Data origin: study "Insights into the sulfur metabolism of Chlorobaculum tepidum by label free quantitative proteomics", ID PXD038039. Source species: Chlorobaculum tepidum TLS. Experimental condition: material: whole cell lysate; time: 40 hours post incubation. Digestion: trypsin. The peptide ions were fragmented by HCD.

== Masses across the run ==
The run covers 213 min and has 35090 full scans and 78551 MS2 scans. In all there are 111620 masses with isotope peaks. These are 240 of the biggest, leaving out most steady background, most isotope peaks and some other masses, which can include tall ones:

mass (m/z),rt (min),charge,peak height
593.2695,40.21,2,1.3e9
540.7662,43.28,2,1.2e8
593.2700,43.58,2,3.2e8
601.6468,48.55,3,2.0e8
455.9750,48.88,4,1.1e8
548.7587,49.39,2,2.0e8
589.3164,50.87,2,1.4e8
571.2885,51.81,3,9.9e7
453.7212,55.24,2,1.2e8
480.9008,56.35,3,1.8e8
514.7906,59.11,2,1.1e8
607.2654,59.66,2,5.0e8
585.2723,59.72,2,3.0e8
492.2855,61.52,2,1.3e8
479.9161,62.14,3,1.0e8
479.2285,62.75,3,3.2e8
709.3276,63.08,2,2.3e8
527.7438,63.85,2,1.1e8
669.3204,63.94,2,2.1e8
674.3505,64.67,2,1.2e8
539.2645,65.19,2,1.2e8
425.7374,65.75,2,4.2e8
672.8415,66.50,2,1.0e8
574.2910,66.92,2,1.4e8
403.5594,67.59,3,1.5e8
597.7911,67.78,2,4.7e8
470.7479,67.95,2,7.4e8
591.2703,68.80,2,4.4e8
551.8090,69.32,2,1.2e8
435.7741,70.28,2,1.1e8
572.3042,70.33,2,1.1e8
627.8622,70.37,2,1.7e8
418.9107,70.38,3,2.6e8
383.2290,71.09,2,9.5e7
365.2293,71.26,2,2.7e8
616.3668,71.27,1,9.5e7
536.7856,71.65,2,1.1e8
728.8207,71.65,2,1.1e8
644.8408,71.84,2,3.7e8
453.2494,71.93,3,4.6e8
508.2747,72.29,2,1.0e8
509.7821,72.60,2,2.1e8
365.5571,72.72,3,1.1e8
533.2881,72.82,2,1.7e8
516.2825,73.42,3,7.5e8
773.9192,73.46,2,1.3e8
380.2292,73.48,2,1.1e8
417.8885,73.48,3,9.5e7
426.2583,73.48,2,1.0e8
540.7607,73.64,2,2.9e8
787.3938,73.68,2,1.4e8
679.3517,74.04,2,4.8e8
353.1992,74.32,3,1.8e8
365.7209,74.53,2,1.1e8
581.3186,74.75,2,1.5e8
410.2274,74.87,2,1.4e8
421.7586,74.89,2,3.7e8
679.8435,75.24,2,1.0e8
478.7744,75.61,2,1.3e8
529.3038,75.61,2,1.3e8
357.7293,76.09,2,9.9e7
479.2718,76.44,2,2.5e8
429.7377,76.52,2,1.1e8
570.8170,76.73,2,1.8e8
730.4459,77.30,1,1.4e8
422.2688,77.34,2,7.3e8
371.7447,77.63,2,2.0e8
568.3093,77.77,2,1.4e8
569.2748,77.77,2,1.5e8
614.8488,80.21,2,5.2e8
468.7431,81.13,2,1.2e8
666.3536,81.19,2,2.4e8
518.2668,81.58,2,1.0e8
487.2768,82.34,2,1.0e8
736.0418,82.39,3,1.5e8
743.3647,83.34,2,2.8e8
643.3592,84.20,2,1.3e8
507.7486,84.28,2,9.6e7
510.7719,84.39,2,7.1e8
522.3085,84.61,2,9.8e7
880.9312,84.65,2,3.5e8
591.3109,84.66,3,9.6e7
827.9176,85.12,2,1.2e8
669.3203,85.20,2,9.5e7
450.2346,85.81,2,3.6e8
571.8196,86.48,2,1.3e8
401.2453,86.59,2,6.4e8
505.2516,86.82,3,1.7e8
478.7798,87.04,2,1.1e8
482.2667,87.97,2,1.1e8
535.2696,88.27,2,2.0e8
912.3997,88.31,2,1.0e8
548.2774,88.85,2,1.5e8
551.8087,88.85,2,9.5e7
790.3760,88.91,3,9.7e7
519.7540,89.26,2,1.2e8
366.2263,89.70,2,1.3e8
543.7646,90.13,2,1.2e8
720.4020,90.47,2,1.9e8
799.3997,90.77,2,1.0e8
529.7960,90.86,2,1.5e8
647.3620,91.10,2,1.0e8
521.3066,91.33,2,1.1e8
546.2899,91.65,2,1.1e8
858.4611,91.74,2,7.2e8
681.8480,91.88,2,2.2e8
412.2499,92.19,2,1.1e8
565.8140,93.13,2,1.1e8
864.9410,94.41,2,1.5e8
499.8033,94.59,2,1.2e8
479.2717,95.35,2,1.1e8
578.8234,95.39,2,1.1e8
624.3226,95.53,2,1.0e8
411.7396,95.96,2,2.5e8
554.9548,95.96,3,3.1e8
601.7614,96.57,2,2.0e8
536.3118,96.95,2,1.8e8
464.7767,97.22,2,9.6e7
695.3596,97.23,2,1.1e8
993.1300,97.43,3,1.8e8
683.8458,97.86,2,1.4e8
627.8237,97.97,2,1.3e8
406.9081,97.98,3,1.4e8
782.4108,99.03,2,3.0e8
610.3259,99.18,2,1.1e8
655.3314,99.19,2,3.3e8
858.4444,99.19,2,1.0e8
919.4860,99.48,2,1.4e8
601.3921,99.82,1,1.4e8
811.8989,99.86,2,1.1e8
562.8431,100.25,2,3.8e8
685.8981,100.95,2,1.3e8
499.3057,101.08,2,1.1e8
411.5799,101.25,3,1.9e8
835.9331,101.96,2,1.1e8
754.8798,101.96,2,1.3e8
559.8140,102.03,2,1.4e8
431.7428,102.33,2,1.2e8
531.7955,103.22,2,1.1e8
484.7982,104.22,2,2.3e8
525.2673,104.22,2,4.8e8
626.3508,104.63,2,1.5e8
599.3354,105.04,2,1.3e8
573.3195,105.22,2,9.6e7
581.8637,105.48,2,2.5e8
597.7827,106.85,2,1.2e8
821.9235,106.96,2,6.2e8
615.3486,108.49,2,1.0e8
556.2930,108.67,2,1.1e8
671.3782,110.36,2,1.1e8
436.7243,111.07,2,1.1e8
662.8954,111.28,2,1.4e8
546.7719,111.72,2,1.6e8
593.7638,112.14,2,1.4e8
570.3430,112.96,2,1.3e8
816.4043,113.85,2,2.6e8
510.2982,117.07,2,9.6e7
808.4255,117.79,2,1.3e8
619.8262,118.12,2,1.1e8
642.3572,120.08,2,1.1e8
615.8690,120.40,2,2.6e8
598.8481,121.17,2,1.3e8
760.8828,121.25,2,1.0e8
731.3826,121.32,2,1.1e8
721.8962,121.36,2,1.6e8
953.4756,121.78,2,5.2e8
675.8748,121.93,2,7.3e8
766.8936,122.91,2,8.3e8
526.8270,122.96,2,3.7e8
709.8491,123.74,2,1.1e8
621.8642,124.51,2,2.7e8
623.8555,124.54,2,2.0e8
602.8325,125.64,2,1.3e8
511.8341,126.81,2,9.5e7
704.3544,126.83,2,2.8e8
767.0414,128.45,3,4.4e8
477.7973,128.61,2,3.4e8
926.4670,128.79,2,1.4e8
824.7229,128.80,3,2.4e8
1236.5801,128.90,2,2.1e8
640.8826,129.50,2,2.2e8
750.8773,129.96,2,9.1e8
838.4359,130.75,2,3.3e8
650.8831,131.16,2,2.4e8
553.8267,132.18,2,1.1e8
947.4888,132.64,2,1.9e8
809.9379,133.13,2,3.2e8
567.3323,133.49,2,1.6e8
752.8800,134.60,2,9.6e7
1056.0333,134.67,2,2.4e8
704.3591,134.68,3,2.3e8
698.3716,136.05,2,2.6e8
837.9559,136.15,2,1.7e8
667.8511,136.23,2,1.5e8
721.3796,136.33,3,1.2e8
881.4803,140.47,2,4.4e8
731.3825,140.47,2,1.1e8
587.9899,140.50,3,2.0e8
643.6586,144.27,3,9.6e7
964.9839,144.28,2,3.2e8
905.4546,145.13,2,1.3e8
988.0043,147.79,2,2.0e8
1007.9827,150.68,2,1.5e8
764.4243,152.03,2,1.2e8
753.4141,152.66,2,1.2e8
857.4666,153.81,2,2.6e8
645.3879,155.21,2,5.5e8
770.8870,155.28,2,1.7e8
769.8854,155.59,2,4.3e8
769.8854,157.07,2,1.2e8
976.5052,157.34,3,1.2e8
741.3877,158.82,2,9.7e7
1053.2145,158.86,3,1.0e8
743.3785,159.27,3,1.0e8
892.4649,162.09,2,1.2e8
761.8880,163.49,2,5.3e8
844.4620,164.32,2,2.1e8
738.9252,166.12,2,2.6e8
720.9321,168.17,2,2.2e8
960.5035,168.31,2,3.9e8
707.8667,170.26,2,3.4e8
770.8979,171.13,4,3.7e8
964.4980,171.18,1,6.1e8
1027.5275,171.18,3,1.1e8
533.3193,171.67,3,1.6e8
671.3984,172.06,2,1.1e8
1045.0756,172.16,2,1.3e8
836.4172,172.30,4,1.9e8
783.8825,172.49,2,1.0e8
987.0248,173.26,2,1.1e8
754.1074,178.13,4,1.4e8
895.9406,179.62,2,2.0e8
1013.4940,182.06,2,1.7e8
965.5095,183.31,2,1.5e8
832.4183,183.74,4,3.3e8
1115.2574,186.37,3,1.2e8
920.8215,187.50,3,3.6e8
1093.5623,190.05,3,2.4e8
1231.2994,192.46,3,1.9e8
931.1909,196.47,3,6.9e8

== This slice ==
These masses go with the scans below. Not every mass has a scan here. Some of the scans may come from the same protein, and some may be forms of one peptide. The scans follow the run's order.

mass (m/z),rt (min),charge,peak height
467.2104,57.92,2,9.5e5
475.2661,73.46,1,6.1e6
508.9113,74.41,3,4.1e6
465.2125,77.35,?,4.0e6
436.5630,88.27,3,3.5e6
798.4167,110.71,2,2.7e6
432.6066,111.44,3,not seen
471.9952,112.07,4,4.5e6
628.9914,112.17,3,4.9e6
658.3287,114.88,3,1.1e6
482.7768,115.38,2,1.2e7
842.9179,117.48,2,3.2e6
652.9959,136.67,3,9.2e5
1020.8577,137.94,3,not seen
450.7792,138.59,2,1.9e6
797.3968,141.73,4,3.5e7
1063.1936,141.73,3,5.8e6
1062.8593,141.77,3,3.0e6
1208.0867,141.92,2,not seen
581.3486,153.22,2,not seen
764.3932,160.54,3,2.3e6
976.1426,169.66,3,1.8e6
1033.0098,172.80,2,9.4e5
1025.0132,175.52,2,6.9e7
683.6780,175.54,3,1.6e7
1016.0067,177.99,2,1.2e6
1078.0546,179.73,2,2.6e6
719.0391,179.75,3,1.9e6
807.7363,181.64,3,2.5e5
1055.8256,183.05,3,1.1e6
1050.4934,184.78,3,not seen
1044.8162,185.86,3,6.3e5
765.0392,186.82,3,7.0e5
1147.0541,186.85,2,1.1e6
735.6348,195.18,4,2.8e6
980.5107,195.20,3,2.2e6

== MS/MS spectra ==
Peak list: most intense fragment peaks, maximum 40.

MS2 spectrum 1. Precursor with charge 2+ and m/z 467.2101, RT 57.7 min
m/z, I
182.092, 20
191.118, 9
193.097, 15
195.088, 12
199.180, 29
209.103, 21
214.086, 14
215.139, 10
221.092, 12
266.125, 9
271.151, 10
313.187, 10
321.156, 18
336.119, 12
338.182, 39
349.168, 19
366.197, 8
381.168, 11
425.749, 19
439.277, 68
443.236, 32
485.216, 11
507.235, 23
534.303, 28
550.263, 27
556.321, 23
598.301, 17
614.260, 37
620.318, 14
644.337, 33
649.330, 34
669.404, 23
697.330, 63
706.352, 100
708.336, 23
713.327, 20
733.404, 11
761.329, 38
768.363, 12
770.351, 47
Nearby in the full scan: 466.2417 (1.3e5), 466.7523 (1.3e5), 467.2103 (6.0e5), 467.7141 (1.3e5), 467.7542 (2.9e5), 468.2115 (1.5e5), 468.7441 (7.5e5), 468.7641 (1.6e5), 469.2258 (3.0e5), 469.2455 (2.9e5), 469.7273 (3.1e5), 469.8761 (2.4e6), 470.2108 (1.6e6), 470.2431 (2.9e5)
First choice: YGDLM(ox)YR
Estimated probability: 0.99
Source protein: Carboxyl-terminal protease (ctpA-1, Q8KD83)
Peak annotations: 193.097 (a2), 221.092 (b2), 321.156 (y2-NH3), 336.119 (b3), 338.182 (y2), 485.216 (y3), 534.303 (y4-CH4SO), 598.301 (y4), 649.330 (y5-CH4SO), 706.352 (y6-CH4SO), 713.327 (y5), 770.351 (y6)
Likely interfering peptide: QALLANM(ox)R (2+), giving 313.187 (b3), 507.235 (y4), 620.318 (y5), 733.404 (y6)

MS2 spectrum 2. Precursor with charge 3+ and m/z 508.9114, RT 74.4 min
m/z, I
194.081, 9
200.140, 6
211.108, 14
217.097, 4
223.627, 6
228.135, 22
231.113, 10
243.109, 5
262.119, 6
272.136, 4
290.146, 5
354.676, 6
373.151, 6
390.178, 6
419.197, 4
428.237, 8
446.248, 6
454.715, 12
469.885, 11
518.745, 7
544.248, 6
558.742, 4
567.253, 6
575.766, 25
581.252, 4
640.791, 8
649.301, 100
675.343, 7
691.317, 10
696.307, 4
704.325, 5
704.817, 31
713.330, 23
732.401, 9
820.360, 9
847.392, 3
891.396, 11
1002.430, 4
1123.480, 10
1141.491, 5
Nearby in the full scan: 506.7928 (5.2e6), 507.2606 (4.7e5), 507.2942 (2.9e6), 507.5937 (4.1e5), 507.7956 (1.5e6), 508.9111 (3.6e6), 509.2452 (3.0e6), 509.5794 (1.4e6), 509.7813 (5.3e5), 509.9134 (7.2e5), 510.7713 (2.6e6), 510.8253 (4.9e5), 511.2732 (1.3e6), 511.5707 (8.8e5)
First choice: VQFNQAEFDRDR
Estimated probability: 0.99
Source protein: Carboxyl-terminal protease (ctpA-1, Q8KD83)
Peak annotations: 200.140 (a2), 211.108 (b2-NH3), 223.627 (y3^2), 228.135 (b2), 243.109 (internal NQ), 262.119 (internal FN), 272.136 (y2-H2O), 290.146 (y2), 354.676 (y5^2), 390.178 (internal QFN), 419.197 (y6^2), 428.237 (y3-H2O), 446.248 (y3), 454.715 (y7^2), 518.745 (y8^2), 544.248 (y4-NH3), 567.253 (y9-NH3^2), 575.766 (y9^2), 640.791 (y10-NH3^2), 649.301 (y10^2), 691.317 (y5-NH3), 704.325 (y11-H2O^2), 704.817 (y11-NH3^2), 713.330 (y11^2), 820.360 (y6-NH3), 891.396 (y7-NH3)

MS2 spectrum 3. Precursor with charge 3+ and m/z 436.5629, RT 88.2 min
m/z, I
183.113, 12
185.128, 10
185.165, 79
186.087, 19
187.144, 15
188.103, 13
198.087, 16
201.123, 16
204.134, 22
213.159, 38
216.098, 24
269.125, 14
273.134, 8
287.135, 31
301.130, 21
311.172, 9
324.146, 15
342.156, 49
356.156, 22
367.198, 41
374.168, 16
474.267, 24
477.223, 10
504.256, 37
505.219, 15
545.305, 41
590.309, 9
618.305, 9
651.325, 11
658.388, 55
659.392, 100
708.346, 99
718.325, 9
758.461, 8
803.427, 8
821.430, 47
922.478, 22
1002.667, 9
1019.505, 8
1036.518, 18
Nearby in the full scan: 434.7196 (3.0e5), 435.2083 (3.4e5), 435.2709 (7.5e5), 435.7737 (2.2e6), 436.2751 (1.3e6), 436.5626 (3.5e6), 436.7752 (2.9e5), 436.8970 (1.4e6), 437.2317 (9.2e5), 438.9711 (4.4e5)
First choice: ISANTIGFHYGK
Estimated probability: 0.99
Source protein: Superoxide dismutase (sodB, Q8KD44)
Peak annotations: 183.113 (b2-H2O), 201.123 (b2), 204.134 (y2), 269.125 (internal ANT-H2O), 287.135 (internal ANT), 342.156 (internal GFH), 367.198 (y3), 374.168 (internal SANT), 504.256 (y4), 505.219 (internal GFHY), 651.325 (y5), 708.346 (y6), 821.430 (y7), 922.478 (y8), 1036.518 (y9)

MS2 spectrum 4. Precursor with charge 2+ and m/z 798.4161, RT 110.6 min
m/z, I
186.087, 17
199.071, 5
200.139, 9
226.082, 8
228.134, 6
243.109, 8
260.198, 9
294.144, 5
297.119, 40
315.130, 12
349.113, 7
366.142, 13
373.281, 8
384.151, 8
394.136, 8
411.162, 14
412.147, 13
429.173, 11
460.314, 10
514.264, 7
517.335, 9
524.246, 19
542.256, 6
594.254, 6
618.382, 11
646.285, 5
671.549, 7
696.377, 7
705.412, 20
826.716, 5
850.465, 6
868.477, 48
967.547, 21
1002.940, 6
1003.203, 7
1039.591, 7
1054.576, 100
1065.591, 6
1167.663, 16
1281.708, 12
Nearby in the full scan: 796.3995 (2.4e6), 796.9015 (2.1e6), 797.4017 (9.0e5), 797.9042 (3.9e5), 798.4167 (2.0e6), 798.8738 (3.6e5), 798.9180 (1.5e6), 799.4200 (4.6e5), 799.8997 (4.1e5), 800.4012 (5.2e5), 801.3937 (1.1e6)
First choice: EGQNISVYSTGSLLK
Estimated probability: 0.99
Source protein: Carboxyl-terminal protease (ctpA-1, Q8KD83)
Peak annotations: 186.087 (internal GQ), 200.139 (internal NI-CO), 228.134 (internal NI), 243.109 (internal QN), 260.198 (y2), 297.119 (b3-H2O), 315.130 (b3), 373.281 (y3), 411.162 (b4-H2O), 412.147 (b4-NH3), 429.173 (b4), 460.314 (y4), 514.264 (a5), 517.335 (y5), 524.246 (b5-H2O), 542.256 (b5), 618.382 (y6), 696.377 (y13-H2O^2), 705.412 (y7), 850.465 (y8-H2O), 868.477 (y8), 967.547 (y9), 1054.576 (y10), 1167.663 (y11), 1281.708 (y12)

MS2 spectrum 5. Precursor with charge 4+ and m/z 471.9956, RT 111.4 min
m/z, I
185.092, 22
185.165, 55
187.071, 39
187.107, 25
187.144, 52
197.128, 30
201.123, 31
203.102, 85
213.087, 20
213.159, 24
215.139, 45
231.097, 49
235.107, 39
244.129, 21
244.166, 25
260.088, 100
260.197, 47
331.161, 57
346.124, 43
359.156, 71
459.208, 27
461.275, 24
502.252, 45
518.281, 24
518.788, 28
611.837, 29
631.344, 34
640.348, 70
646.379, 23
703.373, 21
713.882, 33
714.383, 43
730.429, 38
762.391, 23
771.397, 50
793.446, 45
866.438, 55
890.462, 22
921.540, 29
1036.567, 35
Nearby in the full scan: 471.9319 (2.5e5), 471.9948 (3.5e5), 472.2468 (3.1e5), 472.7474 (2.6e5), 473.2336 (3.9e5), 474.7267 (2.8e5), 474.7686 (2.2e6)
First choice: ITEDFGSVDKFKEELK
Estimated probability: 0.99
Source protein: Superoxide dismutase (sodB, Q8KD44)
Peak annotations: 187.107 (internal SV), 187.144 (a2), 197.128 (b2-H2O), 203.102 (internal TE-CO), 213.087 (internal TE-H2O), 215.139 (b2), 231.097 (internal TE), 244.129 (internal DK), 260.197 (y2), 346.124 (internal TED), 359.156 (internal GSVD), 459.208 (b4), 461.275 (y7^2), 518.281 (y4), 518.788 (y8^2), 611.837 (y10^2), 631.344 (y11-H2O^2), 640.348 (y11^2), 646.379 (y5), 713.882 (y12^2), 714.383 (y12^2 M+1), 762.391 (y13-H2O^2), 771.397 (y13^2), 793.446 (y6), 921.540 (y7), 1036.567 (y8)

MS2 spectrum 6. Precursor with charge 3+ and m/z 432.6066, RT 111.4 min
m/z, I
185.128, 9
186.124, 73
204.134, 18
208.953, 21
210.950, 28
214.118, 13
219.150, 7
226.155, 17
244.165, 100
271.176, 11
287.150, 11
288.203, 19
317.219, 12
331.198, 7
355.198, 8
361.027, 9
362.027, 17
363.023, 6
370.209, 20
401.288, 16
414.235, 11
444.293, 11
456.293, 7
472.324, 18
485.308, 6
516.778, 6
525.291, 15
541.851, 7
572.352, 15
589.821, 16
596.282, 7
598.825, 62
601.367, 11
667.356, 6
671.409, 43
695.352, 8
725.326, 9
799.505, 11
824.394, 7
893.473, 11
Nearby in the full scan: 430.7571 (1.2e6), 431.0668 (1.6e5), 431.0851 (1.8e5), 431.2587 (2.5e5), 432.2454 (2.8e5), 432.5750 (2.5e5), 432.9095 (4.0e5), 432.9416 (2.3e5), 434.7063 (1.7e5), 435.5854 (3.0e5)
First choice: NVIGIKPSAVLGK
Estimated probability: 0.99
Source protein: Carboxyl-terminal protease (ctpA-1, Q8KD83)
Peak annotations: 186.124 (a2), 204.134 (y2), 214.118 (b2), 244.165 (y5^2), 317.219 (y3), 355.198 (internal PSAV), 485.308 (y10^2), 541.851 (y11^2), 671.409 (y7), 799.505 (y8)
Likely interfering peptide: VFRYEEAILR (3+), giving 288.203 (y2), 401.288 (y3), 472.324 (y4), 601.367 (y5), 695.352 (b5), 824.394 (b6), 893.473 (y7)

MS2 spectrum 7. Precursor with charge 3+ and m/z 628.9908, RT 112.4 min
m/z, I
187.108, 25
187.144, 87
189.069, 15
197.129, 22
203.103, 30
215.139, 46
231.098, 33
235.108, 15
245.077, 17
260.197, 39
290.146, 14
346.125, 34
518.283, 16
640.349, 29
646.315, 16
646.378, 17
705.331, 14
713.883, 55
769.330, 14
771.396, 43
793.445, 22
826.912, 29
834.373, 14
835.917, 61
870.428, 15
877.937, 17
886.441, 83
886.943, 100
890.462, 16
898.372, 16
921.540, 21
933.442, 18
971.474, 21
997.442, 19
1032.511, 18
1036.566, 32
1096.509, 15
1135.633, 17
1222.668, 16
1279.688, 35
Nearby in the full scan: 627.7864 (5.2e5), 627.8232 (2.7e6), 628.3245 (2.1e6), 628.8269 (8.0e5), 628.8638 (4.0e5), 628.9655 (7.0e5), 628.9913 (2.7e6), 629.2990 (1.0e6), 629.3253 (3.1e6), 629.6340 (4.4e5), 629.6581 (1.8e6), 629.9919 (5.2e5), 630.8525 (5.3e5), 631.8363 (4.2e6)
The same neutral mass as scan 5, at another charge. Recurring here: scan 5's y4, y5, y6, y7, y8, y11^2, y12^2 and y13^2.
First choice: ITEDFGSVDKFKEELK
Estimated probability: 0.99
Source protein: Superoxide dismutase (sodB, Q8KD44)
Peak annotations: 187.108 (internal SV), 187.144 (a2), 197.129 (b2-H2O), 203.103 (internal TE-CO), 215.139 (b2), 231.098 (internal TE), 245.077 (internal ED), 260.197 (y2), 346.125 (internal TED), 518.283 (y4), 640.349 (y11^2), 646.378 (y5), 713.883 (y12^2), 771.396 (y13^2), 793.445 (y6), 826.912 (y14-H2O^2), 835.917 (y14^2), 886.441 (y15^2), 886.943 (y15^2 M+1), 921.540 (y7), 1036.566 (y8), 1135.633 (y9), 1222.668 (y10), 1279.688 (y11)

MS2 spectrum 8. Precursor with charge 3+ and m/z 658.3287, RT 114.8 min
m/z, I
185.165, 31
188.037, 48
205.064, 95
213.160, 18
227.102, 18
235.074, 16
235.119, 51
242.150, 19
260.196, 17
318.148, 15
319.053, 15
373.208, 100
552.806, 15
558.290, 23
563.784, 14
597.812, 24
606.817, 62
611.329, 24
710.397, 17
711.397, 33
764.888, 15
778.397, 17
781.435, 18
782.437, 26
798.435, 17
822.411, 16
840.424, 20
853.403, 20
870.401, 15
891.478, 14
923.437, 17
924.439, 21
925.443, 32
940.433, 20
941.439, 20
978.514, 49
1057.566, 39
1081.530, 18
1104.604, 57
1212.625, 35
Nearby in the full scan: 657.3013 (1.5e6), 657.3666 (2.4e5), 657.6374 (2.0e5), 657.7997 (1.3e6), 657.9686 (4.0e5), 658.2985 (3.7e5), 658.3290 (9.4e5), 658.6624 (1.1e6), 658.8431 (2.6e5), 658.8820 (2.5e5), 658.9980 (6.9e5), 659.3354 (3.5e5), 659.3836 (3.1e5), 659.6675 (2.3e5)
First choice: GM(ox)LQSLDPHSIYLEPEK
Estimated probability: 0.99
Source protein: Carboxyl-terminal protease (ctpA-1, Q8KD83)
Peak annotations: 205.064 (b2), 318.148 (b3), 373.208 (y3), 558.290 (y9^2), 597.812 (y10-H2O^2), 606.817 (y10^2), 778.397 (y6), 891.478 (y7), 978.514 (y8), 1212.625 (y10)

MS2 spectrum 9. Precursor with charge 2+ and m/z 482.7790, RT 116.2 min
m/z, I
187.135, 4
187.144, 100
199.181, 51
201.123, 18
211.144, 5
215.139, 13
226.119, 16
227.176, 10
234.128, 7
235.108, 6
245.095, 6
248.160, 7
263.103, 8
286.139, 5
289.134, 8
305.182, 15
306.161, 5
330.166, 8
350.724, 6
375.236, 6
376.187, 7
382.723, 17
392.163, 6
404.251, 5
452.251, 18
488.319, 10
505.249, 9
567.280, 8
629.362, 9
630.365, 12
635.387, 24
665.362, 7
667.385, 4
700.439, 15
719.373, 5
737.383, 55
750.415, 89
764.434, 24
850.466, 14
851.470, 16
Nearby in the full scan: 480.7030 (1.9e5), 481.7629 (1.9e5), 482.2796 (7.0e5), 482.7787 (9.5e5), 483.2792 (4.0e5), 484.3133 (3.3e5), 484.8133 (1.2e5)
First choice: TIDFLVTR
Estimated probability: 0.75
Alternative assignments: IIGIDFGTK via the M+1 peak (0.10)
Source protein: Carboxyl-terminal protease (ctpA-1, Q8KD83), if the peptide is right
Peak annotations for the leading candidate: 187.144 (a2), 215.139 (b2), 330.166 (b3), 375.236 (y3), 376.187 (internal IDF), 488.319 (y4), 635.387 (y5), 750.415 (y6)

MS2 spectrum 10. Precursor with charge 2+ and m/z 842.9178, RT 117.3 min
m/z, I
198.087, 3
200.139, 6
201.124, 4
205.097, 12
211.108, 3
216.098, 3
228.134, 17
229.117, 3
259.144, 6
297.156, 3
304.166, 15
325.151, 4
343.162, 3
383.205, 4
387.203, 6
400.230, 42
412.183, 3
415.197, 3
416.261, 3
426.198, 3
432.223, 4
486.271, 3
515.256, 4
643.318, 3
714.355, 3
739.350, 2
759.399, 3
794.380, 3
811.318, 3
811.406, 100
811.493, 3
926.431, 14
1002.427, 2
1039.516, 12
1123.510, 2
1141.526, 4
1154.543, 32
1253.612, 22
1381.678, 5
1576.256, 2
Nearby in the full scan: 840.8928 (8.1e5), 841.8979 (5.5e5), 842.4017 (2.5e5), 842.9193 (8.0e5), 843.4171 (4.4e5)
First choice: GFVQVDLDPAQDGPAR
Estimated probability: 0.99
Source protein: Uncharacterized protein (CT0680, Q8KEK8)
Peak annotations: 200.139 (internal VQ-CO), 201.124 (internal DL-CO), 205.097 (b2), 228.134 (internal VQ), 229.117 (internal DL), 297.156 (internal PAQ), 304.166 (b3), 343.162 (internal QVD), 383.205 (y4-NH3), 400.230 (y4), 412.183 (internal DPAQ), 415.197 (b4-NH3), 432.223 (b4), 515.256 (y5), 643.318 (y6), 714.355 (y7), 759.399 (b7), 794.380 (y8-NH3), 811.406 (y8), 926.431 (y9), 1039.516 (y10), 1154.543 (y11), 1253.612 (y12), 1381.678 (y13)

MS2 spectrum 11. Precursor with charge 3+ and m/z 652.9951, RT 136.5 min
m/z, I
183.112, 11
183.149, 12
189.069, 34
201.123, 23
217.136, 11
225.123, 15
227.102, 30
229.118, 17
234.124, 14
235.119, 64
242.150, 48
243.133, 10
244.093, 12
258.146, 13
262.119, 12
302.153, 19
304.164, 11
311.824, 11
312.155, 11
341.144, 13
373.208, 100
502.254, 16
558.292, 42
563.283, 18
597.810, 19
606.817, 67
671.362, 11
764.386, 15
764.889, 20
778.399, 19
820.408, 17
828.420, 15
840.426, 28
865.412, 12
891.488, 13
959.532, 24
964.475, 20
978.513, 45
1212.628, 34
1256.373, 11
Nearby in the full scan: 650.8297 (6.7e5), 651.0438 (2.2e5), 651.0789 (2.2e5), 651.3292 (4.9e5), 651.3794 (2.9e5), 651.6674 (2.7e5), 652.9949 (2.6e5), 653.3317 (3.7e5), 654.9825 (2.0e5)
Against scan 8, the neutral mass is about 16.00 Da lighter. The peaks in common include that scan's y3, y6, y7, y8, y9^2, y10 and y10^2. Shifted by that mass: scan 8's b2 to 189.069, b3 to 302.153.
First choice: GMLQSLDPHSIYLEPEK
Estimated probability: 0.99
Source protein: Carboxyl-terminal protease (ctpA-1, Q8KD83)
Peak annotations: 183.112 (internal SL-H2O), 189.069 (b2), 201.123 (internal SL), 225.123 (internal LE-H2O), 227.102 (internal EP), 229.118 (internal LD), 235.119 (internal PH), 242.150 (internal LQ), 243.133 (internal LE), 258.146 (y2-H2O), 302.153 (b3), 373.208 (y3), 502.254 (y4), 558.292 (y9^2), 597.810 (y10-H2O^2), 606.817 (y10^2), 764.386 (y13^2), 764.889 (y13^2 M+1), 778.399 (y6), 828.420 (y14^2), 891.488 (y7), 978.513 (y8), 1212.628 (y10)

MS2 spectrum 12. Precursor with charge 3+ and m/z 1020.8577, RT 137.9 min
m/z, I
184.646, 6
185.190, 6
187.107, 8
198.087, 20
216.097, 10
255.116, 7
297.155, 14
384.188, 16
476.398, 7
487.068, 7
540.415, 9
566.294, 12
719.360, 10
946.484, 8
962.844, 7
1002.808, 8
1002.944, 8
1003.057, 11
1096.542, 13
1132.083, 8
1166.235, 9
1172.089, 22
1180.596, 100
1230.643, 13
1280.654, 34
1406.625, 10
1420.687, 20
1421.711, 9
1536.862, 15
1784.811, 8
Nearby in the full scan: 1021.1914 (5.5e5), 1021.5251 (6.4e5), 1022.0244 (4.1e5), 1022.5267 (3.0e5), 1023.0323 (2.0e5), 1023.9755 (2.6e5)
First choice: SVNTVTVPAWNNAGVLPPIRPNASGNSGDR
Estimated probability: 0.60
Source protein: Uncharacterized protein (CT0680, Q8KEK8), if the peptide is right
Peak annotations: 187.107 (b2), 198.087 (internal NT-H2O), 216.097 (internal NT), 384.188 (b4-H2O), 719.360 (y14^2), 946.484 (y19^2), 1096.542 (y21^2), 1132.083 (y22^2), 1172.089 (y23-NH3^2), 1180.596 (y23^2), 1280.654 (y25^2), 1420.687 (y14-NH3)

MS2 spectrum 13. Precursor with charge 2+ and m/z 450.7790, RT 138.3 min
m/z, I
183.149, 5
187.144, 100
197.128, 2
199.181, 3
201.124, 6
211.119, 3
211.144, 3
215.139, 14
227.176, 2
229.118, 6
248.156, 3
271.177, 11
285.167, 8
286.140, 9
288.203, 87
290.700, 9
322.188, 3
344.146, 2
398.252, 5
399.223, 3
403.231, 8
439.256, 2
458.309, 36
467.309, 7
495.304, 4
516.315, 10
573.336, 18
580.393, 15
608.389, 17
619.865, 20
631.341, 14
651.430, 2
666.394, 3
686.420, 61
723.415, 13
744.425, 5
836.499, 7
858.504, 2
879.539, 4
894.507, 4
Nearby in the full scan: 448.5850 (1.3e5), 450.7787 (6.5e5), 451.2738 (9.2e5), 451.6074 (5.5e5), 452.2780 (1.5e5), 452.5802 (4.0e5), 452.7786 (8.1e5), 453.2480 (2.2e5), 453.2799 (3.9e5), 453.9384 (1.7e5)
First choice: TILDGLLR
Estimated probability: 0.99
Source protein: Uncharacterized protein (CT0680, Q8KEK8)
Peak annotations: 187.144 (a2), 197.128 (b2-H2O), 199.181 (internal IL-CO), 201.124 (internal LD-CO), 215.139 (b2), 227.176 (internal IL), 229.118 (internal LD), 271.177 (y2-NH3), 286.140 (internal LDG), 288.203 (y2), 399.223 (internal ILDG), 458.309 (y4), 573.336 (y5), 686.420 (y6)
Likely interfering peptide: LGARPILDLDLR (3+), giving 398.252 (b4), 403.231 (y3), 495.304 (b5), 516.315 (y4), 608.389 (b6), 631.341 (y5), 744.425 (y6), 836.499 (b8)

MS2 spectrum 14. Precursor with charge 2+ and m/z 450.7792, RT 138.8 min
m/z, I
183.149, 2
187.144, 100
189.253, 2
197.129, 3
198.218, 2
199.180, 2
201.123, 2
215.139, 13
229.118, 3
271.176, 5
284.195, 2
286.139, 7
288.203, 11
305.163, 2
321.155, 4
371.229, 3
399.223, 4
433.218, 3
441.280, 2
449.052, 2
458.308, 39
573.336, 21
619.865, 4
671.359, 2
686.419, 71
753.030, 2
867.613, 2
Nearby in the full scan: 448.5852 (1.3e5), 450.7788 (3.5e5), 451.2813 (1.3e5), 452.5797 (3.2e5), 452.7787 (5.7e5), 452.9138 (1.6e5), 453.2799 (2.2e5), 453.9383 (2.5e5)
Same precursor as scan 13. Recurring here: that scan's b2, y2, y4, y5 and y6.
First choice: TILDGLLR
Estimated probability: 0.99
Source protein: Uncharacterized protein (CT0680, Q8KEK8)
Peak annotations: 187.144 (a2), 197.129 (b2-H2O), 201.123 (internal LD-CO), 215.139 (b2), 229.118 (internal LD), 271.176 (y2-NH3), 284.195 (internal GLL), 286.139 (internal LDG), 288.203 (y2), 399.223 (internal ILDG), 441.280 (y4-NH3), 458.308 (y4), 573.336 (y5), 686.419 (y6)

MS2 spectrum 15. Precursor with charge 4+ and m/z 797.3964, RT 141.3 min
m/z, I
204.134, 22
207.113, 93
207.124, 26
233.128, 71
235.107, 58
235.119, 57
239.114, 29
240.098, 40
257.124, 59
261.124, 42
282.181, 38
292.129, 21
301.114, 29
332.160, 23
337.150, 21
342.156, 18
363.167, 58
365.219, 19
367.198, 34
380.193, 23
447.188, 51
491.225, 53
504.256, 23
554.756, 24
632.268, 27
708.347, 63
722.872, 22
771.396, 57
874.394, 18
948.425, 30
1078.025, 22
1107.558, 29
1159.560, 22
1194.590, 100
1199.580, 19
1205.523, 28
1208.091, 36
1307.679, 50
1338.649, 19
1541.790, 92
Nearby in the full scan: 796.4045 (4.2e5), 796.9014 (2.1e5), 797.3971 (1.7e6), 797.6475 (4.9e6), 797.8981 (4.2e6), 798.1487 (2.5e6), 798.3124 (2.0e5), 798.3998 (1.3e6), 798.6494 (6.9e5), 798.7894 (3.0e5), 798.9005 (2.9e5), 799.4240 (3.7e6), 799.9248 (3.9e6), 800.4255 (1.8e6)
Compared with scan 3, this peptide measures about 1878.89 Da heavier. The peaks in common include scan 3's y2, y3, y4 and y6.
First choice: AYQQPALPYADNALEPHISANTIGFHYGK
Estimated probability: 0.99
Source protein: Superoxide dismutase (sodB, Q8KD44)
Peak annotations: 204.134 (y2), 207.113 (a2), 207.124 (internal PH-CO), 233.128 (internal PY-CO), 235.107 (b2), 235.119 (internal PH), 257.124 (internal QQ), 261.124 (internal PY), 282.181 (internal PAL), 292.129 (internal YQ), 301.114 (internal ADN), 332.160 (internal PYA), 342.156 (internal GFH), 363.167 (b3), 367.198 (y3), 447.188 (internal PYAD), 491.225 (b4), 504.256 (y4), 632.268 (internal PYADNA), 708.347 (y6), 722.872 (y13^2), 771.396 (y14^2), 1078.025 (y20^2), 1107.558 (y10), 1159.560 (y21^2), 1194.590 (y11), 1199.580 (y22-NH3^2), 1208.091 (y22^2), 1307.679 (y12), 1541.790 (y14)

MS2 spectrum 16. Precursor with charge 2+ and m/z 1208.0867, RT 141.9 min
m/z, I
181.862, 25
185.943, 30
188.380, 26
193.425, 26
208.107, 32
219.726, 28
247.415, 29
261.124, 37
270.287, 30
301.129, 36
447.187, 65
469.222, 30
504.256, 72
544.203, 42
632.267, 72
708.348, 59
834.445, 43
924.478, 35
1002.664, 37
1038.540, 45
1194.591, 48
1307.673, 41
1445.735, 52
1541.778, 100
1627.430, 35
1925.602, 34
Against scan 15, the neutral mass is about 771.40 Da lighter. Shared peaks include that scan's y4, y6, y11, y12 and y14.
First choice: PYADNALEPHISANTIGFHYGK
Estimated probability: 0.90
Source protein: Superoxide dismutase (sodB, Q8KD44)
Peak annotations: 261.124 (b2), 301.129 (internal HY), 447.187 (b4), 504.256 (y4), 544.203 (b5-NH3), 632.267 (b6), 708.348 (y6), 1194.591 (y11), 1307.673 (y12), 1541.778 (y14)

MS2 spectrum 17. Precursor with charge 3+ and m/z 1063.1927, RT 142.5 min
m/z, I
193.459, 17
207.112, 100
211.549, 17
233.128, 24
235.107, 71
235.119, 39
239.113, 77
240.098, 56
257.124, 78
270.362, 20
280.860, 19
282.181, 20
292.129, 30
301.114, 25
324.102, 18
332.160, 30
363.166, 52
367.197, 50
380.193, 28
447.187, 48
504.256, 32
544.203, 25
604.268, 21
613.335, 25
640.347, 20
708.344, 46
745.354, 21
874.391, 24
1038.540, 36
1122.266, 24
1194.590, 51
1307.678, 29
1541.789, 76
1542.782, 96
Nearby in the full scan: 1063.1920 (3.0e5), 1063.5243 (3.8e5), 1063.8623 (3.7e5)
First choice: AYQQPALPYADNALEPHISANTIGFHYGK via the M+1 peak
Estimated probability: 0.85
Source protein: Superoxide dismutase (sodB, Q8KD44)
Peak annotations: 207.112 (a2), 235.107 (b2), 282.181 (internal PAL), 301.114 (internal ADN), 332.160 (internal PYA), 363.166 (b3), 367.197 (y3), 447.187 (internal PYAD), 504.256 (y4), 613.335 (internal PALPYA), 708.344 (y6), 1194.590 (y11), 1307.678 (y12), 1541.789 (y14), 1542.782 (y14 M+1)

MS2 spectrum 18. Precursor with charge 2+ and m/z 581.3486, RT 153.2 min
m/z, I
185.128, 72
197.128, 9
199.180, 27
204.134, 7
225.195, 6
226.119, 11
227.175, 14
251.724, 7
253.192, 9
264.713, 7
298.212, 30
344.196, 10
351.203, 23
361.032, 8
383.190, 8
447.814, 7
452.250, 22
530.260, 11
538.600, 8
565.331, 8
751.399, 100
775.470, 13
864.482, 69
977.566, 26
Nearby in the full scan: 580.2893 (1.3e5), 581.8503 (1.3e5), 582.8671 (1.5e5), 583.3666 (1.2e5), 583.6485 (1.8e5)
First choice: ALLIGELTFGK
Estimated probability: 0.99
Source protein: Carboxyl-terminal protease (ctpA-1, Q8KD83)
Peak annotations: 185.128 (b2), 199.180 (internal LL-CO), 204.134 (y2), 227.175 (internal LL), 298.212 (b3), 351.203 (y3), 452.250 (y4), 565.331 (y5), 751.399 (y7), 864.482 (y8), 977.566 (y9)

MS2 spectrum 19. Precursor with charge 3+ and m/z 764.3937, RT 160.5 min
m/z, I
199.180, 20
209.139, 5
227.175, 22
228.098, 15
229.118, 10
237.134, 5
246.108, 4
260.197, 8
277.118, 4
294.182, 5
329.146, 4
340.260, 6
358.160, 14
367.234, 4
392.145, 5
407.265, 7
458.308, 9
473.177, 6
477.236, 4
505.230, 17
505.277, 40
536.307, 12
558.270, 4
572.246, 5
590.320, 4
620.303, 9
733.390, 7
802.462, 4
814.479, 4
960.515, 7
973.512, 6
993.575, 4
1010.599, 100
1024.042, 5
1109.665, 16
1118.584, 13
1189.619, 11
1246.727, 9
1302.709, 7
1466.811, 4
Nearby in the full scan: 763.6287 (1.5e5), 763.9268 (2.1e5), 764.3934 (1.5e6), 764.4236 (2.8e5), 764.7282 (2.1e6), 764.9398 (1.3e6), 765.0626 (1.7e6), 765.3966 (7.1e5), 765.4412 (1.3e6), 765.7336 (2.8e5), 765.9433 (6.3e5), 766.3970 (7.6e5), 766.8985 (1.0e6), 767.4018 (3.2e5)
First choice: SSATSYLDGYHVPVNLEALVR
Estimated probability: 0.90
Source protein: Carboxyl-terminal protease (ctpA-1, Q8KD83)
Peak annotations: 228.098 (b3-H2O), 246.108 (b3), 294.182 (y5^2), 329.146 (b4-H2O), 458.308 (y4), 473.177 (internal DGYH), 814.479 (y7), 993.575 (y9-NH3), 1010.599 (y9), 1109.665 (y10), 1246.727 (y11), 1466.811 (y13)
Likely interfering peptide: LLLASANLLDPNFK (2+), giving 227.175 (b2), 340.260 (b3), 505.277 (y4), 620.303 (y5), 733.390 (y6), 960.515 (y8), 1118.584 (y10), 1189.619 (y11), 1302.709 (y12)

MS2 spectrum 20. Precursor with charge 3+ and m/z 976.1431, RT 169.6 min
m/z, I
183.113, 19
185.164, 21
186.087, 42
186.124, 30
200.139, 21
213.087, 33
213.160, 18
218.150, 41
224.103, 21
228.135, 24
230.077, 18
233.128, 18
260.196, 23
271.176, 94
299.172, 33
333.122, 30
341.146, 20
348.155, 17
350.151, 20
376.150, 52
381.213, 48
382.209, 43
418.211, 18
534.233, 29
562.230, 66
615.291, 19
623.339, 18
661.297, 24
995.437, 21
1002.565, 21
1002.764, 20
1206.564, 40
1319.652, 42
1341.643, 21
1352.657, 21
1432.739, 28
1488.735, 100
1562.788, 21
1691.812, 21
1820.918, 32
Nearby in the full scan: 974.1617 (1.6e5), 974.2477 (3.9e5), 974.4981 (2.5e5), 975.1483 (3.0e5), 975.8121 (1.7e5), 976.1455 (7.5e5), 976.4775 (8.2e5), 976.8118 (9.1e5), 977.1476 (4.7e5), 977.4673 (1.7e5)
First choice: AGGIM(ox)PDYWVFGKPYSNLYQELYAK
Estimated probability: 0.90
Source protein: Carboxyl-terminal protease (ctpA-1, Q8KD83)
Peak annotations: 186.087 (b3), 200.139 (y2-H2O), 218.150 (y2), 228.135 (internal GGI), 271.176 (a4), 299.172 (b4), 348.155 (internal PYS), 376.150 (internal PDY), 381.213 (y3), 382.209 (b5-CH4SO), 562.230 (internal PDYW), 623.339 (y5), 661.297 (internal PDYWV), 1488.735 (y12), 1820.918 (y15)

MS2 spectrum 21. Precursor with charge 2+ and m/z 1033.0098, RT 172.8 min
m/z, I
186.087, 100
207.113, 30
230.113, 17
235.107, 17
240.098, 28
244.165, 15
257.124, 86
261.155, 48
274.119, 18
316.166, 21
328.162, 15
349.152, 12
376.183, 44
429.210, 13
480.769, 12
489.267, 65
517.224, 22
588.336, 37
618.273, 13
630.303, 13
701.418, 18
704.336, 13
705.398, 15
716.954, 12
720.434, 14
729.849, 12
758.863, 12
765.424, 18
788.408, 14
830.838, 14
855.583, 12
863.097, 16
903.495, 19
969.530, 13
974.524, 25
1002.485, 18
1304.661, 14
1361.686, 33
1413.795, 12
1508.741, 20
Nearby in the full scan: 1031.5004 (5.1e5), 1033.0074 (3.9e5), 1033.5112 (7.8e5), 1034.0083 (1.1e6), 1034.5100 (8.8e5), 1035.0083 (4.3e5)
First choice: NAAATQFGSGWAW(ox)LVLDGGK
Estimated probability: 0.90
Source protein: Superoxide dismutase (sodB, Q8KD44)
Peak annotations: 186.087 (b2), 230.113 (internal TQ), 240.098 (b3-NH3), 257.124 (b3), 261.155 (y3), 274.119 (internal AW(ox)), 316.166 (internal W(ox)L), 328.162 (b4), 349.152 (internal FGSG), 376.183 (y4), 429.210 (b5), 489.267 (y5), 588.336 (y6), 701.418 (y7), 704.336 (b7), 903.495 (y8), 974.524 (y9), 1304.661 (y12), 1361.686 (y13), 1508.741 (y14)

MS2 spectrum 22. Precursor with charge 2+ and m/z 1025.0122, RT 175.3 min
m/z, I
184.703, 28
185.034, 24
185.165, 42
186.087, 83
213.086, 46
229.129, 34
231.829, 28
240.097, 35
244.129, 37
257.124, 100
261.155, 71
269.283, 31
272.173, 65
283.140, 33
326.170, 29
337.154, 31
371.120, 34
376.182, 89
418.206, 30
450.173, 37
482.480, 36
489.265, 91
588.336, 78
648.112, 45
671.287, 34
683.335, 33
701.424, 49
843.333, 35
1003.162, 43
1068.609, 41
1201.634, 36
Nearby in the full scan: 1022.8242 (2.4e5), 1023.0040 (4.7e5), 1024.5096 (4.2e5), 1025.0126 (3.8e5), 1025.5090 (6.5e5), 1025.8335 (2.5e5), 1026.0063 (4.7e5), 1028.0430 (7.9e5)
Compared with scan 21, this peptide measures about 16.00 Da lighter. The peaks in common include that scan's b2, b3, y3, y4, y5, y6 and y7.
First choice: NAAATQFGSGWAWLVLDGGK
Estimated probability: 0.90
Source protein: Superoxide dismutase (sodB, Q8KD44)
Peak annotations: 186.087 (b2), 229.129 (a3), 240.097 (b3-NH3), 244.129 (y3-NH3), 257.124 (b3), 261.155 (y3), 376.182 (y4), 489.265 (y5), 588.336 (y6), 701.424 (y7), 1201.634 (y11)

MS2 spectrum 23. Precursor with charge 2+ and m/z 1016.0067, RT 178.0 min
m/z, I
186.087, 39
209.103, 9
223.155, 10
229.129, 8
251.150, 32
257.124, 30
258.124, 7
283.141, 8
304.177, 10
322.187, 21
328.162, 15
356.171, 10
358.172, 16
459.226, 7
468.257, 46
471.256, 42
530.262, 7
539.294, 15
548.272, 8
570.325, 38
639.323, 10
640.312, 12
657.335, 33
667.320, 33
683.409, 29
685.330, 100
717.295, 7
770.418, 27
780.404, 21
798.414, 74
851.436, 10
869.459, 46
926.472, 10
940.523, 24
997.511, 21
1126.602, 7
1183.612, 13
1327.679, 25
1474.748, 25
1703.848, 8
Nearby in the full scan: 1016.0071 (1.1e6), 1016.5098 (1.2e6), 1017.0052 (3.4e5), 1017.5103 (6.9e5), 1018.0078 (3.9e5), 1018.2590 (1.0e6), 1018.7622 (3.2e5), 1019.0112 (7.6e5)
Compared with scan 22, this peptide measures about 18.01 Da lighter. Shared peaks include that scan's b2 and b3. Moved by the same mass: scan 22's y4 to 358.172, y5 to 471.256, y6 to 570.325, y7 to 683.409.
First choice: NAAATQFGSGWAWLVLD(-h2o)GGK
Estimated probability: 0.85
Source protein: Superoxide dismutase (sodB, Q8KD44)
Peak annotations: 186.087 (b2), 229.129 (a3), 257.124 (b3), 328.162 (b4), 358.172 (y4), 471.256 (y5), 570.325 (y6), 683.409 (y7), 940.523 (y9), 1126.602 (y10), 1327.679 (y13), 1474.748 (y14), 1703.848 (y16)

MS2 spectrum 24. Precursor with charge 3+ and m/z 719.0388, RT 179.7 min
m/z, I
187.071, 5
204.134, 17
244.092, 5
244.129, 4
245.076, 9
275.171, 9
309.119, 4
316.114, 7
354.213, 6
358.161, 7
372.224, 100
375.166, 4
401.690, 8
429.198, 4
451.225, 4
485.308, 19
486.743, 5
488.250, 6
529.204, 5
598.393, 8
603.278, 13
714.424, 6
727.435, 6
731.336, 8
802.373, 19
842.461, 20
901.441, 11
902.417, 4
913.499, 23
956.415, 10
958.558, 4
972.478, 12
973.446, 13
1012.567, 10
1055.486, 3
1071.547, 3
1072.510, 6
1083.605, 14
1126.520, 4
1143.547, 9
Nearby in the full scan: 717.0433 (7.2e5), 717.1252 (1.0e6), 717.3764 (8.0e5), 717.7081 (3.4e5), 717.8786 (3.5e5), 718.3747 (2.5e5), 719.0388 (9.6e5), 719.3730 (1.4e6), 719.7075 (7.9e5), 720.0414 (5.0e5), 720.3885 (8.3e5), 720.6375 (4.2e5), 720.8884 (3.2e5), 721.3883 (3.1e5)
First choice: GNPGGYLDQAVAVADELLPAGK
Estimated probability: 0.99
Source protein: Carboxyl-terminal protease (ctpA-1, Q8KD83)
Peak annotations: 187.071 (internal AD), 204.134 (y2), 244.092 (internal DQ), 245.076 (internal DE), 275.171 (y3), 309.119 (b4-NH3), 316.114 (internal ADE), 354.213 (y4-H2O), 358.161 (internal DEL), 372.224 (y4), 375.166 (internal PGGY), 429.198 (internal ADEL), 485.308 (y5), 488.250 (internal PGGYL), 529.204 (b6-NH3), 598.393 (y6), 603.278 (internal PGGYLD), 727.435 (y7), 842.461 (y8), 913.499 (y9), 956.415 (b10-NH3), 973.446 (b10), 1012.567 (y10), 1055.486 (b11-NH3), 1072.510 (b11), 1083.605 (y11), 1126.520 (b12-NH3), 1143.547 (b12)

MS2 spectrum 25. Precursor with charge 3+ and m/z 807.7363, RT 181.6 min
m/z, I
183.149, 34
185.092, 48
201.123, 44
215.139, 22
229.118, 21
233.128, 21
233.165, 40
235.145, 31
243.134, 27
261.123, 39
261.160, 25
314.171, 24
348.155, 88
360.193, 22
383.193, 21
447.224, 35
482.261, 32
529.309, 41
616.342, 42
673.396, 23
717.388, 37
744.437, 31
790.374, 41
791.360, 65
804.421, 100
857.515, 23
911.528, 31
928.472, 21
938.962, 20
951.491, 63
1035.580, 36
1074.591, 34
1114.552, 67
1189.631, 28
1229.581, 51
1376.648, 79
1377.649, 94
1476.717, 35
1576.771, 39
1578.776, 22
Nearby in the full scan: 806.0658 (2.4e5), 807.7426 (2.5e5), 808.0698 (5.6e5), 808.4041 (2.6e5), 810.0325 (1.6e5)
First choice: SPYVVDLATVFDYFSTSPERK
Estimated probability: 0.99
Source protein: Uncharacterized protein (CT0680, Q8KEK8)
Peak annotations: 185.092 (b2), 201.123 (internal TV), 229.118 (internal DL), 233.128 (internal PY-CO), 261.123 (internal PY), 314.171 (internal VVD), 348.155 (b3), 360.193 (internal PYV), 447.224 (b4), 529.309 (y4), 616.342 (y5), 717.388 (y6), 804.421 (y7), 928.472 (b9-H2O), 951.491 (y8), 1114.552 (y9), 1229.581 (y10), 1376.648 (y11), 1377.649 (y11 M+1), 1576.771 (y13)

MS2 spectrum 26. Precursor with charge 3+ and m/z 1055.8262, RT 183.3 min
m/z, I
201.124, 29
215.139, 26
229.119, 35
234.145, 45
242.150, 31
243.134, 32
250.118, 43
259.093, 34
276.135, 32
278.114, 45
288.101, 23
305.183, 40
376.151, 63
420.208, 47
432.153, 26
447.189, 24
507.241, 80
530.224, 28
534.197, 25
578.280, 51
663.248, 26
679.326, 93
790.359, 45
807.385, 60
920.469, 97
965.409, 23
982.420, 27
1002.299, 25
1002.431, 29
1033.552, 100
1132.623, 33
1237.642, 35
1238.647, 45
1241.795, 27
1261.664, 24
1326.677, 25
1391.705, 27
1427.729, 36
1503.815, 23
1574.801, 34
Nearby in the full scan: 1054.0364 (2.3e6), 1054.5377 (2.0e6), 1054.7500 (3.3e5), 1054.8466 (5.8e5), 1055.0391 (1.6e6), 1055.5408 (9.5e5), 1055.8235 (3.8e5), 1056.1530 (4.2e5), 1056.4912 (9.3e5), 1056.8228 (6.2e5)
First choice: NYNGFVEGTPYDAM(ox)SLEEVIIQTASDASK
Estimated probability: 0.99
Source protein: Superoxide dismutase (sodB, Q8KD44)
Peak annotations: 201.124 (internal SL), 215.139 (internal LE-CO), 229.119 (internal VE), 234.145 (y2), 242.150 (internal IQ), 243.134 (internal LE), 250.118 (a2), 259.093 (internal EE), 278.114 (b2), 305.183 (y3), 376.151 (internal PYD), 420.208 (y4), 432.153 (b4-NH3), 447.189 (internal PYDA), 507.241 (y5), 578.280 (y6), 679.326 (y7), 790.359 (y8-NH3), 807.385 (y8), 920.469 (y9), 965.409 (b9-NH3), 982.420 (b9), 1033.552 (y10), 1132.623 (y11), 1261.664 (y12)

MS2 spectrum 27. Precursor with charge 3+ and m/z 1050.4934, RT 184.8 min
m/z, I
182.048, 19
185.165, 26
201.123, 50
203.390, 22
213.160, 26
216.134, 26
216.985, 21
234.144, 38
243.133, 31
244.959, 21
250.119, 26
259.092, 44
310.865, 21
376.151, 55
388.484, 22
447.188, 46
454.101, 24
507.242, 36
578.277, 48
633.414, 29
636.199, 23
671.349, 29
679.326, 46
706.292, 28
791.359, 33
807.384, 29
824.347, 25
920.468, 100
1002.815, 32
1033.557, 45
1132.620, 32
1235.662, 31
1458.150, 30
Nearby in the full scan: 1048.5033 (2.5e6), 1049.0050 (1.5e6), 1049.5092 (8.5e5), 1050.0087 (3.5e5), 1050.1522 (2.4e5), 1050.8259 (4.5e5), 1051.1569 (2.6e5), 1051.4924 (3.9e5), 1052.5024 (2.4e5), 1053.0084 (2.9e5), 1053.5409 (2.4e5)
Compared with scan 26, the neutral mass is about 16.00 Da lighter. The peaks in common include scan 26's y2, y5, y6, y7, y8, y9, y10 and y11.
First choice: NYNGFVEGTPYDAMSLEEVIIQTASDASK
Estimated probability: 0.90
Source protein: Superoxide dismutase (sodB, Q8KD44)
Peak annotations: 185.165 (internal VI-CO), 201.123 (internal SL), 213.160 (internal VI), 216.134 (y2-H2O), 234.144 (y2), 243.133 (internal LE), 250.119 (a2), 259.092 (internal EE), 376.151 (internal PYD), 447.188 (internal PYDA), 507.242 (y5), 578.277 (y6), 679.326 (y7), 807.384 (y8), 920.468 (y9), 1033.557 (y10), 1132.620 (y11)

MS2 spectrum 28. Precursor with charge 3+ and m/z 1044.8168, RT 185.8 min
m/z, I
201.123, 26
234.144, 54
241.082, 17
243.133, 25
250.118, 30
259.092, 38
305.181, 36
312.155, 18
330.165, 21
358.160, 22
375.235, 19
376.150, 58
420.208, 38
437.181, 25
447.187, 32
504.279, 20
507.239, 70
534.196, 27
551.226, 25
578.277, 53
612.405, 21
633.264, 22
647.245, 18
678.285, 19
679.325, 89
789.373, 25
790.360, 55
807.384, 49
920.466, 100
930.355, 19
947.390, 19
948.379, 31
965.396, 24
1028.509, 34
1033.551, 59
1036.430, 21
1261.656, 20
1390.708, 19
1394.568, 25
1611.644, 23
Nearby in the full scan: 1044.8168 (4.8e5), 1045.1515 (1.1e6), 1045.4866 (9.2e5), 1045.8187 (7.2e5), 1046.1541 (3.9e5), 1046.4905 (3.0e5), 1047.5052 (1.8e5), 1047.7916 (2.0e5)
First choice: N(-nh3)YNGFVEGTPYDAMSLEEVIIQTASDASK
Estimated probability: 0.20
Alternative assignments: NYN(-nh3)GFVEGTPYDAMSLEEVIIQTASDASK (0.20)
Source protein: Superoxide dismutase (sodB, Q8KD44), if the peptide is right
Peak annotations for the leading candidate: 201.123 (internal SL), 234.144 (y2), 241.082 (internal EE-H2O), 243.133 (internal LE), 259.092 (internal EE), 305.181 (y3), 312.155 (internal SLE-H2O), 330.165 (internal SLE), 358.160 (internal EEV), 376.150 (internal PYD), 420.208 (y4), 447.187 (internal PYDA), 507.239 (y5), 578.277 (y6), 678.285 (b6), 679.325 (y7), 789.373 (y8-H2O), 790.360 (y8-NH3), 807.384 (y8), 920.466 (y9), 947.390 (b9-H2O), 948.379 (b9-NH3), 965.396 (b9), 1033.551 (y10), 1261.656 (y12), 1390.708 (y13), 1611.644 (b15-H2O)

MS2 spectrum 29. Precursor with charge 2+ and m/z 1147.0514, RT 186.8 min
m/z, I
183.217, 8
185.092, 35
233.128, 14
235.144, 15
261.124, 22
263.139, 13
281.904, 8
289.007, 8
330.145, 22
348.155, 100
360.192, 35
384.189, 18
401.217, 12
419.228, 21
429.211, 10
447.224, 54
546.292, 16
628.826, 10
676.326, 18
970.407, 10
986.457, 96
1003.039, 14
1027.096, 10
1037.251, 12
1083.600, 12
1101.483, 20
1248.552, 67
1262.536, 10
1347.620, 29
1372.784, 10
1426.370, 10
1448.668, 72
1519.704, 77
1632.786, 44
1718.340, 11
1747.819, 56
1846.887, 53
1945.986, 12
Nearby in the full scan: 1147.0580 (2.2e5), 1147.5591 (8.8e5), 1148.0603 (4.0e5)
Relative to scan 25, this peptide measures about 128.10 Da lighter. Shared peaks include that scan's b2, b3 and b4. Moved by the same mass: scan 25's y4 to 401.217 (y3 here), y7 to 676.326 (y6 here), y9 to 986.457 (y8 here), y10 to 1101.483 (y9 here), y11 to 1248.552 (y10 here).
First choice: SPYVVDLATVFDYFSTSPER
Estimated probability: 0.99
Source protein: Uncharacterized protein (CT0680, Q8KEK8)
Peak annotations: 185.092 (b2), 233.128 (internal PY-CO), 235.144 (internal YV-CO), 261.124 (internal PY), 263.139 (internal YV), 330.145 (b3-H2O), 348.155 (b3), 360.192 (internal PYV), 384.189 (y3-NH3), 401.217 (y3), 419.228 (a4), 429.211 (b4-H2O), 447.224 (b4), 546.292 (b5), 676.326 (y6), 986.457 (y8), 1101.483 (y9), 1248.552 (y10), 1347.620 (y11), 1448.668 (y12), 1519.704 (y13), 1632.786 (y14), 1747.819 (y15), 1846.887 (y16)

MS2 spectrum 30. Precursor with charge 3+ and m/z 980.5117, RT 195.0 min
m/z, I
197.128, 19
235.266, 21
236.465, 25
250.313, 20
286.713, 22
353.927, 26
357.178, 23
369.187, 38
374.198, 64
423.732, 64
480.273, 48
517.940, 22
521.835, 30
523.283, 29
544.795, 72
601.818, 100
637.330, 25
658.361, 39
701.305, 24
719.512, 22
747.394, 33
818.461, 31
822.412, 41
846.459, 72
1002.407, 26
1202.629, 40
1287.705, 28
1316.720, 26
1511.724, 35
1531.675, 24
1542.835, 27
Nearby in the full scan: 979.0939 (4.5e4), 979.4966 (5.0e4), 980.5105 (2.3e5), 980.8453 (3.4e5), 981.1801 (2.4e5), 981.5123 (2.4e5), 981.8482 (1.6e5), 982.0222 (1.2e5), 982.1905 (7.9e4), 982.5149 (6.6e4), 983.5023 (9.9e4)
First choice: RPDHVAAVIENLINWEFINANYAAAK
Estimated probability: 0.90
Source protein: Superoxide dismutase (sodB, Q8KD44)
Peak annotations: 357.178 (internal IEN), 369.187 (b3), 374.198 (b7^2), 423.732 (b8^2), 480.273 (b9^2), 523.283 (y5), 544.795 (b10^2), 601.818 (b11^2), 637.330 (y6), 658.361 (b12^2), 747.394 (b7), 818.461 (a8), 822.412 (y8), 846.459 (b8), 1202.629 (b11), 1511.724 (y13), 1542.835 (b14)

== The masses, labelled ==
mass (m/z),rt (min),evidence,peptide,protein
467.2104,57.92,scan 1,YGDLM(ox)YR,ctpA-1
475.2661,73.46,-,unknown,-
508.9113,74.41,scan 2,VQFNQAEFDRDR,ctpA-1
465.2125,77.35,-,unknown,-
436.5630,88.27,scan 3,ISANTIGFHYGK,sodB
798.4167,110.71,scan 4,EGQNISVYSTGSLLK,ctpA-1
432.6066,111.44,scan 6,NVIGIKPSAVLGK,ctpA-1
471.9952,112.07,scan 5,ITEDFGSVDKFKEELK,sodB
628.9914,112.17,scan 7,ITEDFGSVDKFKEELK,sodB
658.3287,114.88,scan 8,GM(ox)LQSLDPHSIYLEPEK,ctpA-1
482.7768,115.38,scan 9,TIDFLVTR (uncertain),"ctpA-1, if the peptide is right"
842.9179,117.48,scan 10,GFVQVDLDPAQDGPAR,Uncharacterized protein (Q8KEK8)
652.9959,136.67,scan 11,GMLQSLDPHSIYLEPEK,ctpA-1
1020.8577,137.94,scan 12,SVNTVTVPAWNNAGVLPPIRPNASGNSGDR (uncertain),"Uncharacterized protein (Q8KEK8), if the peptide is right"
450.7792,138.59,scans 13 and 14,TILDGLLR,Uncharacterized protein (Q8KEK8)
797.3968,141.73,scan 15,AYQQPALPYADNALEPHISANTIGFHYGK,sodB
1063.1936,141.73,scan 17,AYQQPALPYADNALEPHISANTIGFHYGK via the M+1 peak,sodB
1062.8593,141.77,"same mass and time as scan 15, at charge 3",AYQQPALPYADNALEPHISANTIGFHYGK,sodB
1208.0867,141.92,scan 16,PYADNALEPHISANTIGFHYGK,sodB
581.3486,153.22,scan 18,ALLIGELTFGK,ctpA-1
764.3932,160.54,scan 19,SSATSYLDGYHVPVNLEALVR,ctpA-1
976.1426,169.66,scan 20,AGGIM(ox)PDYWVFGKPYSNLYQELYAK,ctpA-1
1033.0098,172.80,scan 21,NAAATQFGSGWAW(ox)LVLDGGK,sodB
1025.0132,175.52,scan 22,NAAATQFGSGWAWLVLDGGK,sodB
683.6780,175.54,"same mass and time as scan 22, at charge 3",NAAATQFGSGWAWLVLDGGK,sodB
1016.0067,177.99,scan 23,NAAATQFGSGWAWLVLD(-h2o)GGK,sodB
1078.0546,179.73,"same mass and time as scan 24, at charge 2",GNPGGYLDQAVAVADELLPAGK,ctpA-1
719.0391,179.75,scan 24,GNPGGYLDQAVAVADELLPAGK,ctpA-1
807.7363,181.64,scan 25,SPYVVDLATVFDYFSTSPERK,Uncharacterized protein (Q8KEK8)
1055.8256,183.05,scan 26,NYNGFVEGTPYDAM(ox)SLEEVIIQTASDASK,sodB
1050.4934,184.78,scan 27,NYNGFVEGTPYDAMSLEEVIIQTASDASK,sodB
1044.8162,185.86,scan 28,N(-nh3)YNGFVEGTPYDAMSLEEVIIQTASDASK (only a guess),"sodB, if the peptide is right"
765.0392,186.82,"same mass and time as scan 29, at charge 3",SPYVVDLATVFDYFSTSPER,Uncharacterized protein (Q8KEK8)
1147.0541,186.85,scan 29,SPYVVDLATVFDYFSTSPER,Uncharacterized protein (Q8KEK8)
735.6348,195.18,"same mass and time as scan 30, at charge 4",RPDHVAAVIENLINWEFINANYAAAK,sodB
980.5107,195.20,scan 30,RPDHVAAVIENLINWEFINANYAAAK,sodB

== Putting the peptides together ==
- Scans 1, 2, 4, 6, 8, 11, 18, 19, 20 and 24: 9 peptides of Carboxyl-terminal protease (ctpA-1, Q8KD83). These scans cover residues 59-75, 130-142, 225-246, 301-311, 372-393, 407-431, 454-474 and 482-493 of its 538 residues. Scan 9 may belong here too.
- Scans 3, 5, 7, 15, 16, 17, 21, 22, 23, 26, 27 and 30: 7 peptides of Superoxide dismutase (sodB, Q8KD44). These scans cover residues 2-30, 38-66, 102-137 and 175-200 of its 200 residues. Scan 28 may belong here too.
- Scans 10, 13, 14, 25 and 29: 4 peptides of Uncharacterized protein (CT0680, Q8KEK8). These scans cover residues 32-60 and 168-183 of its 185 residues. Scan 12 may belong here too.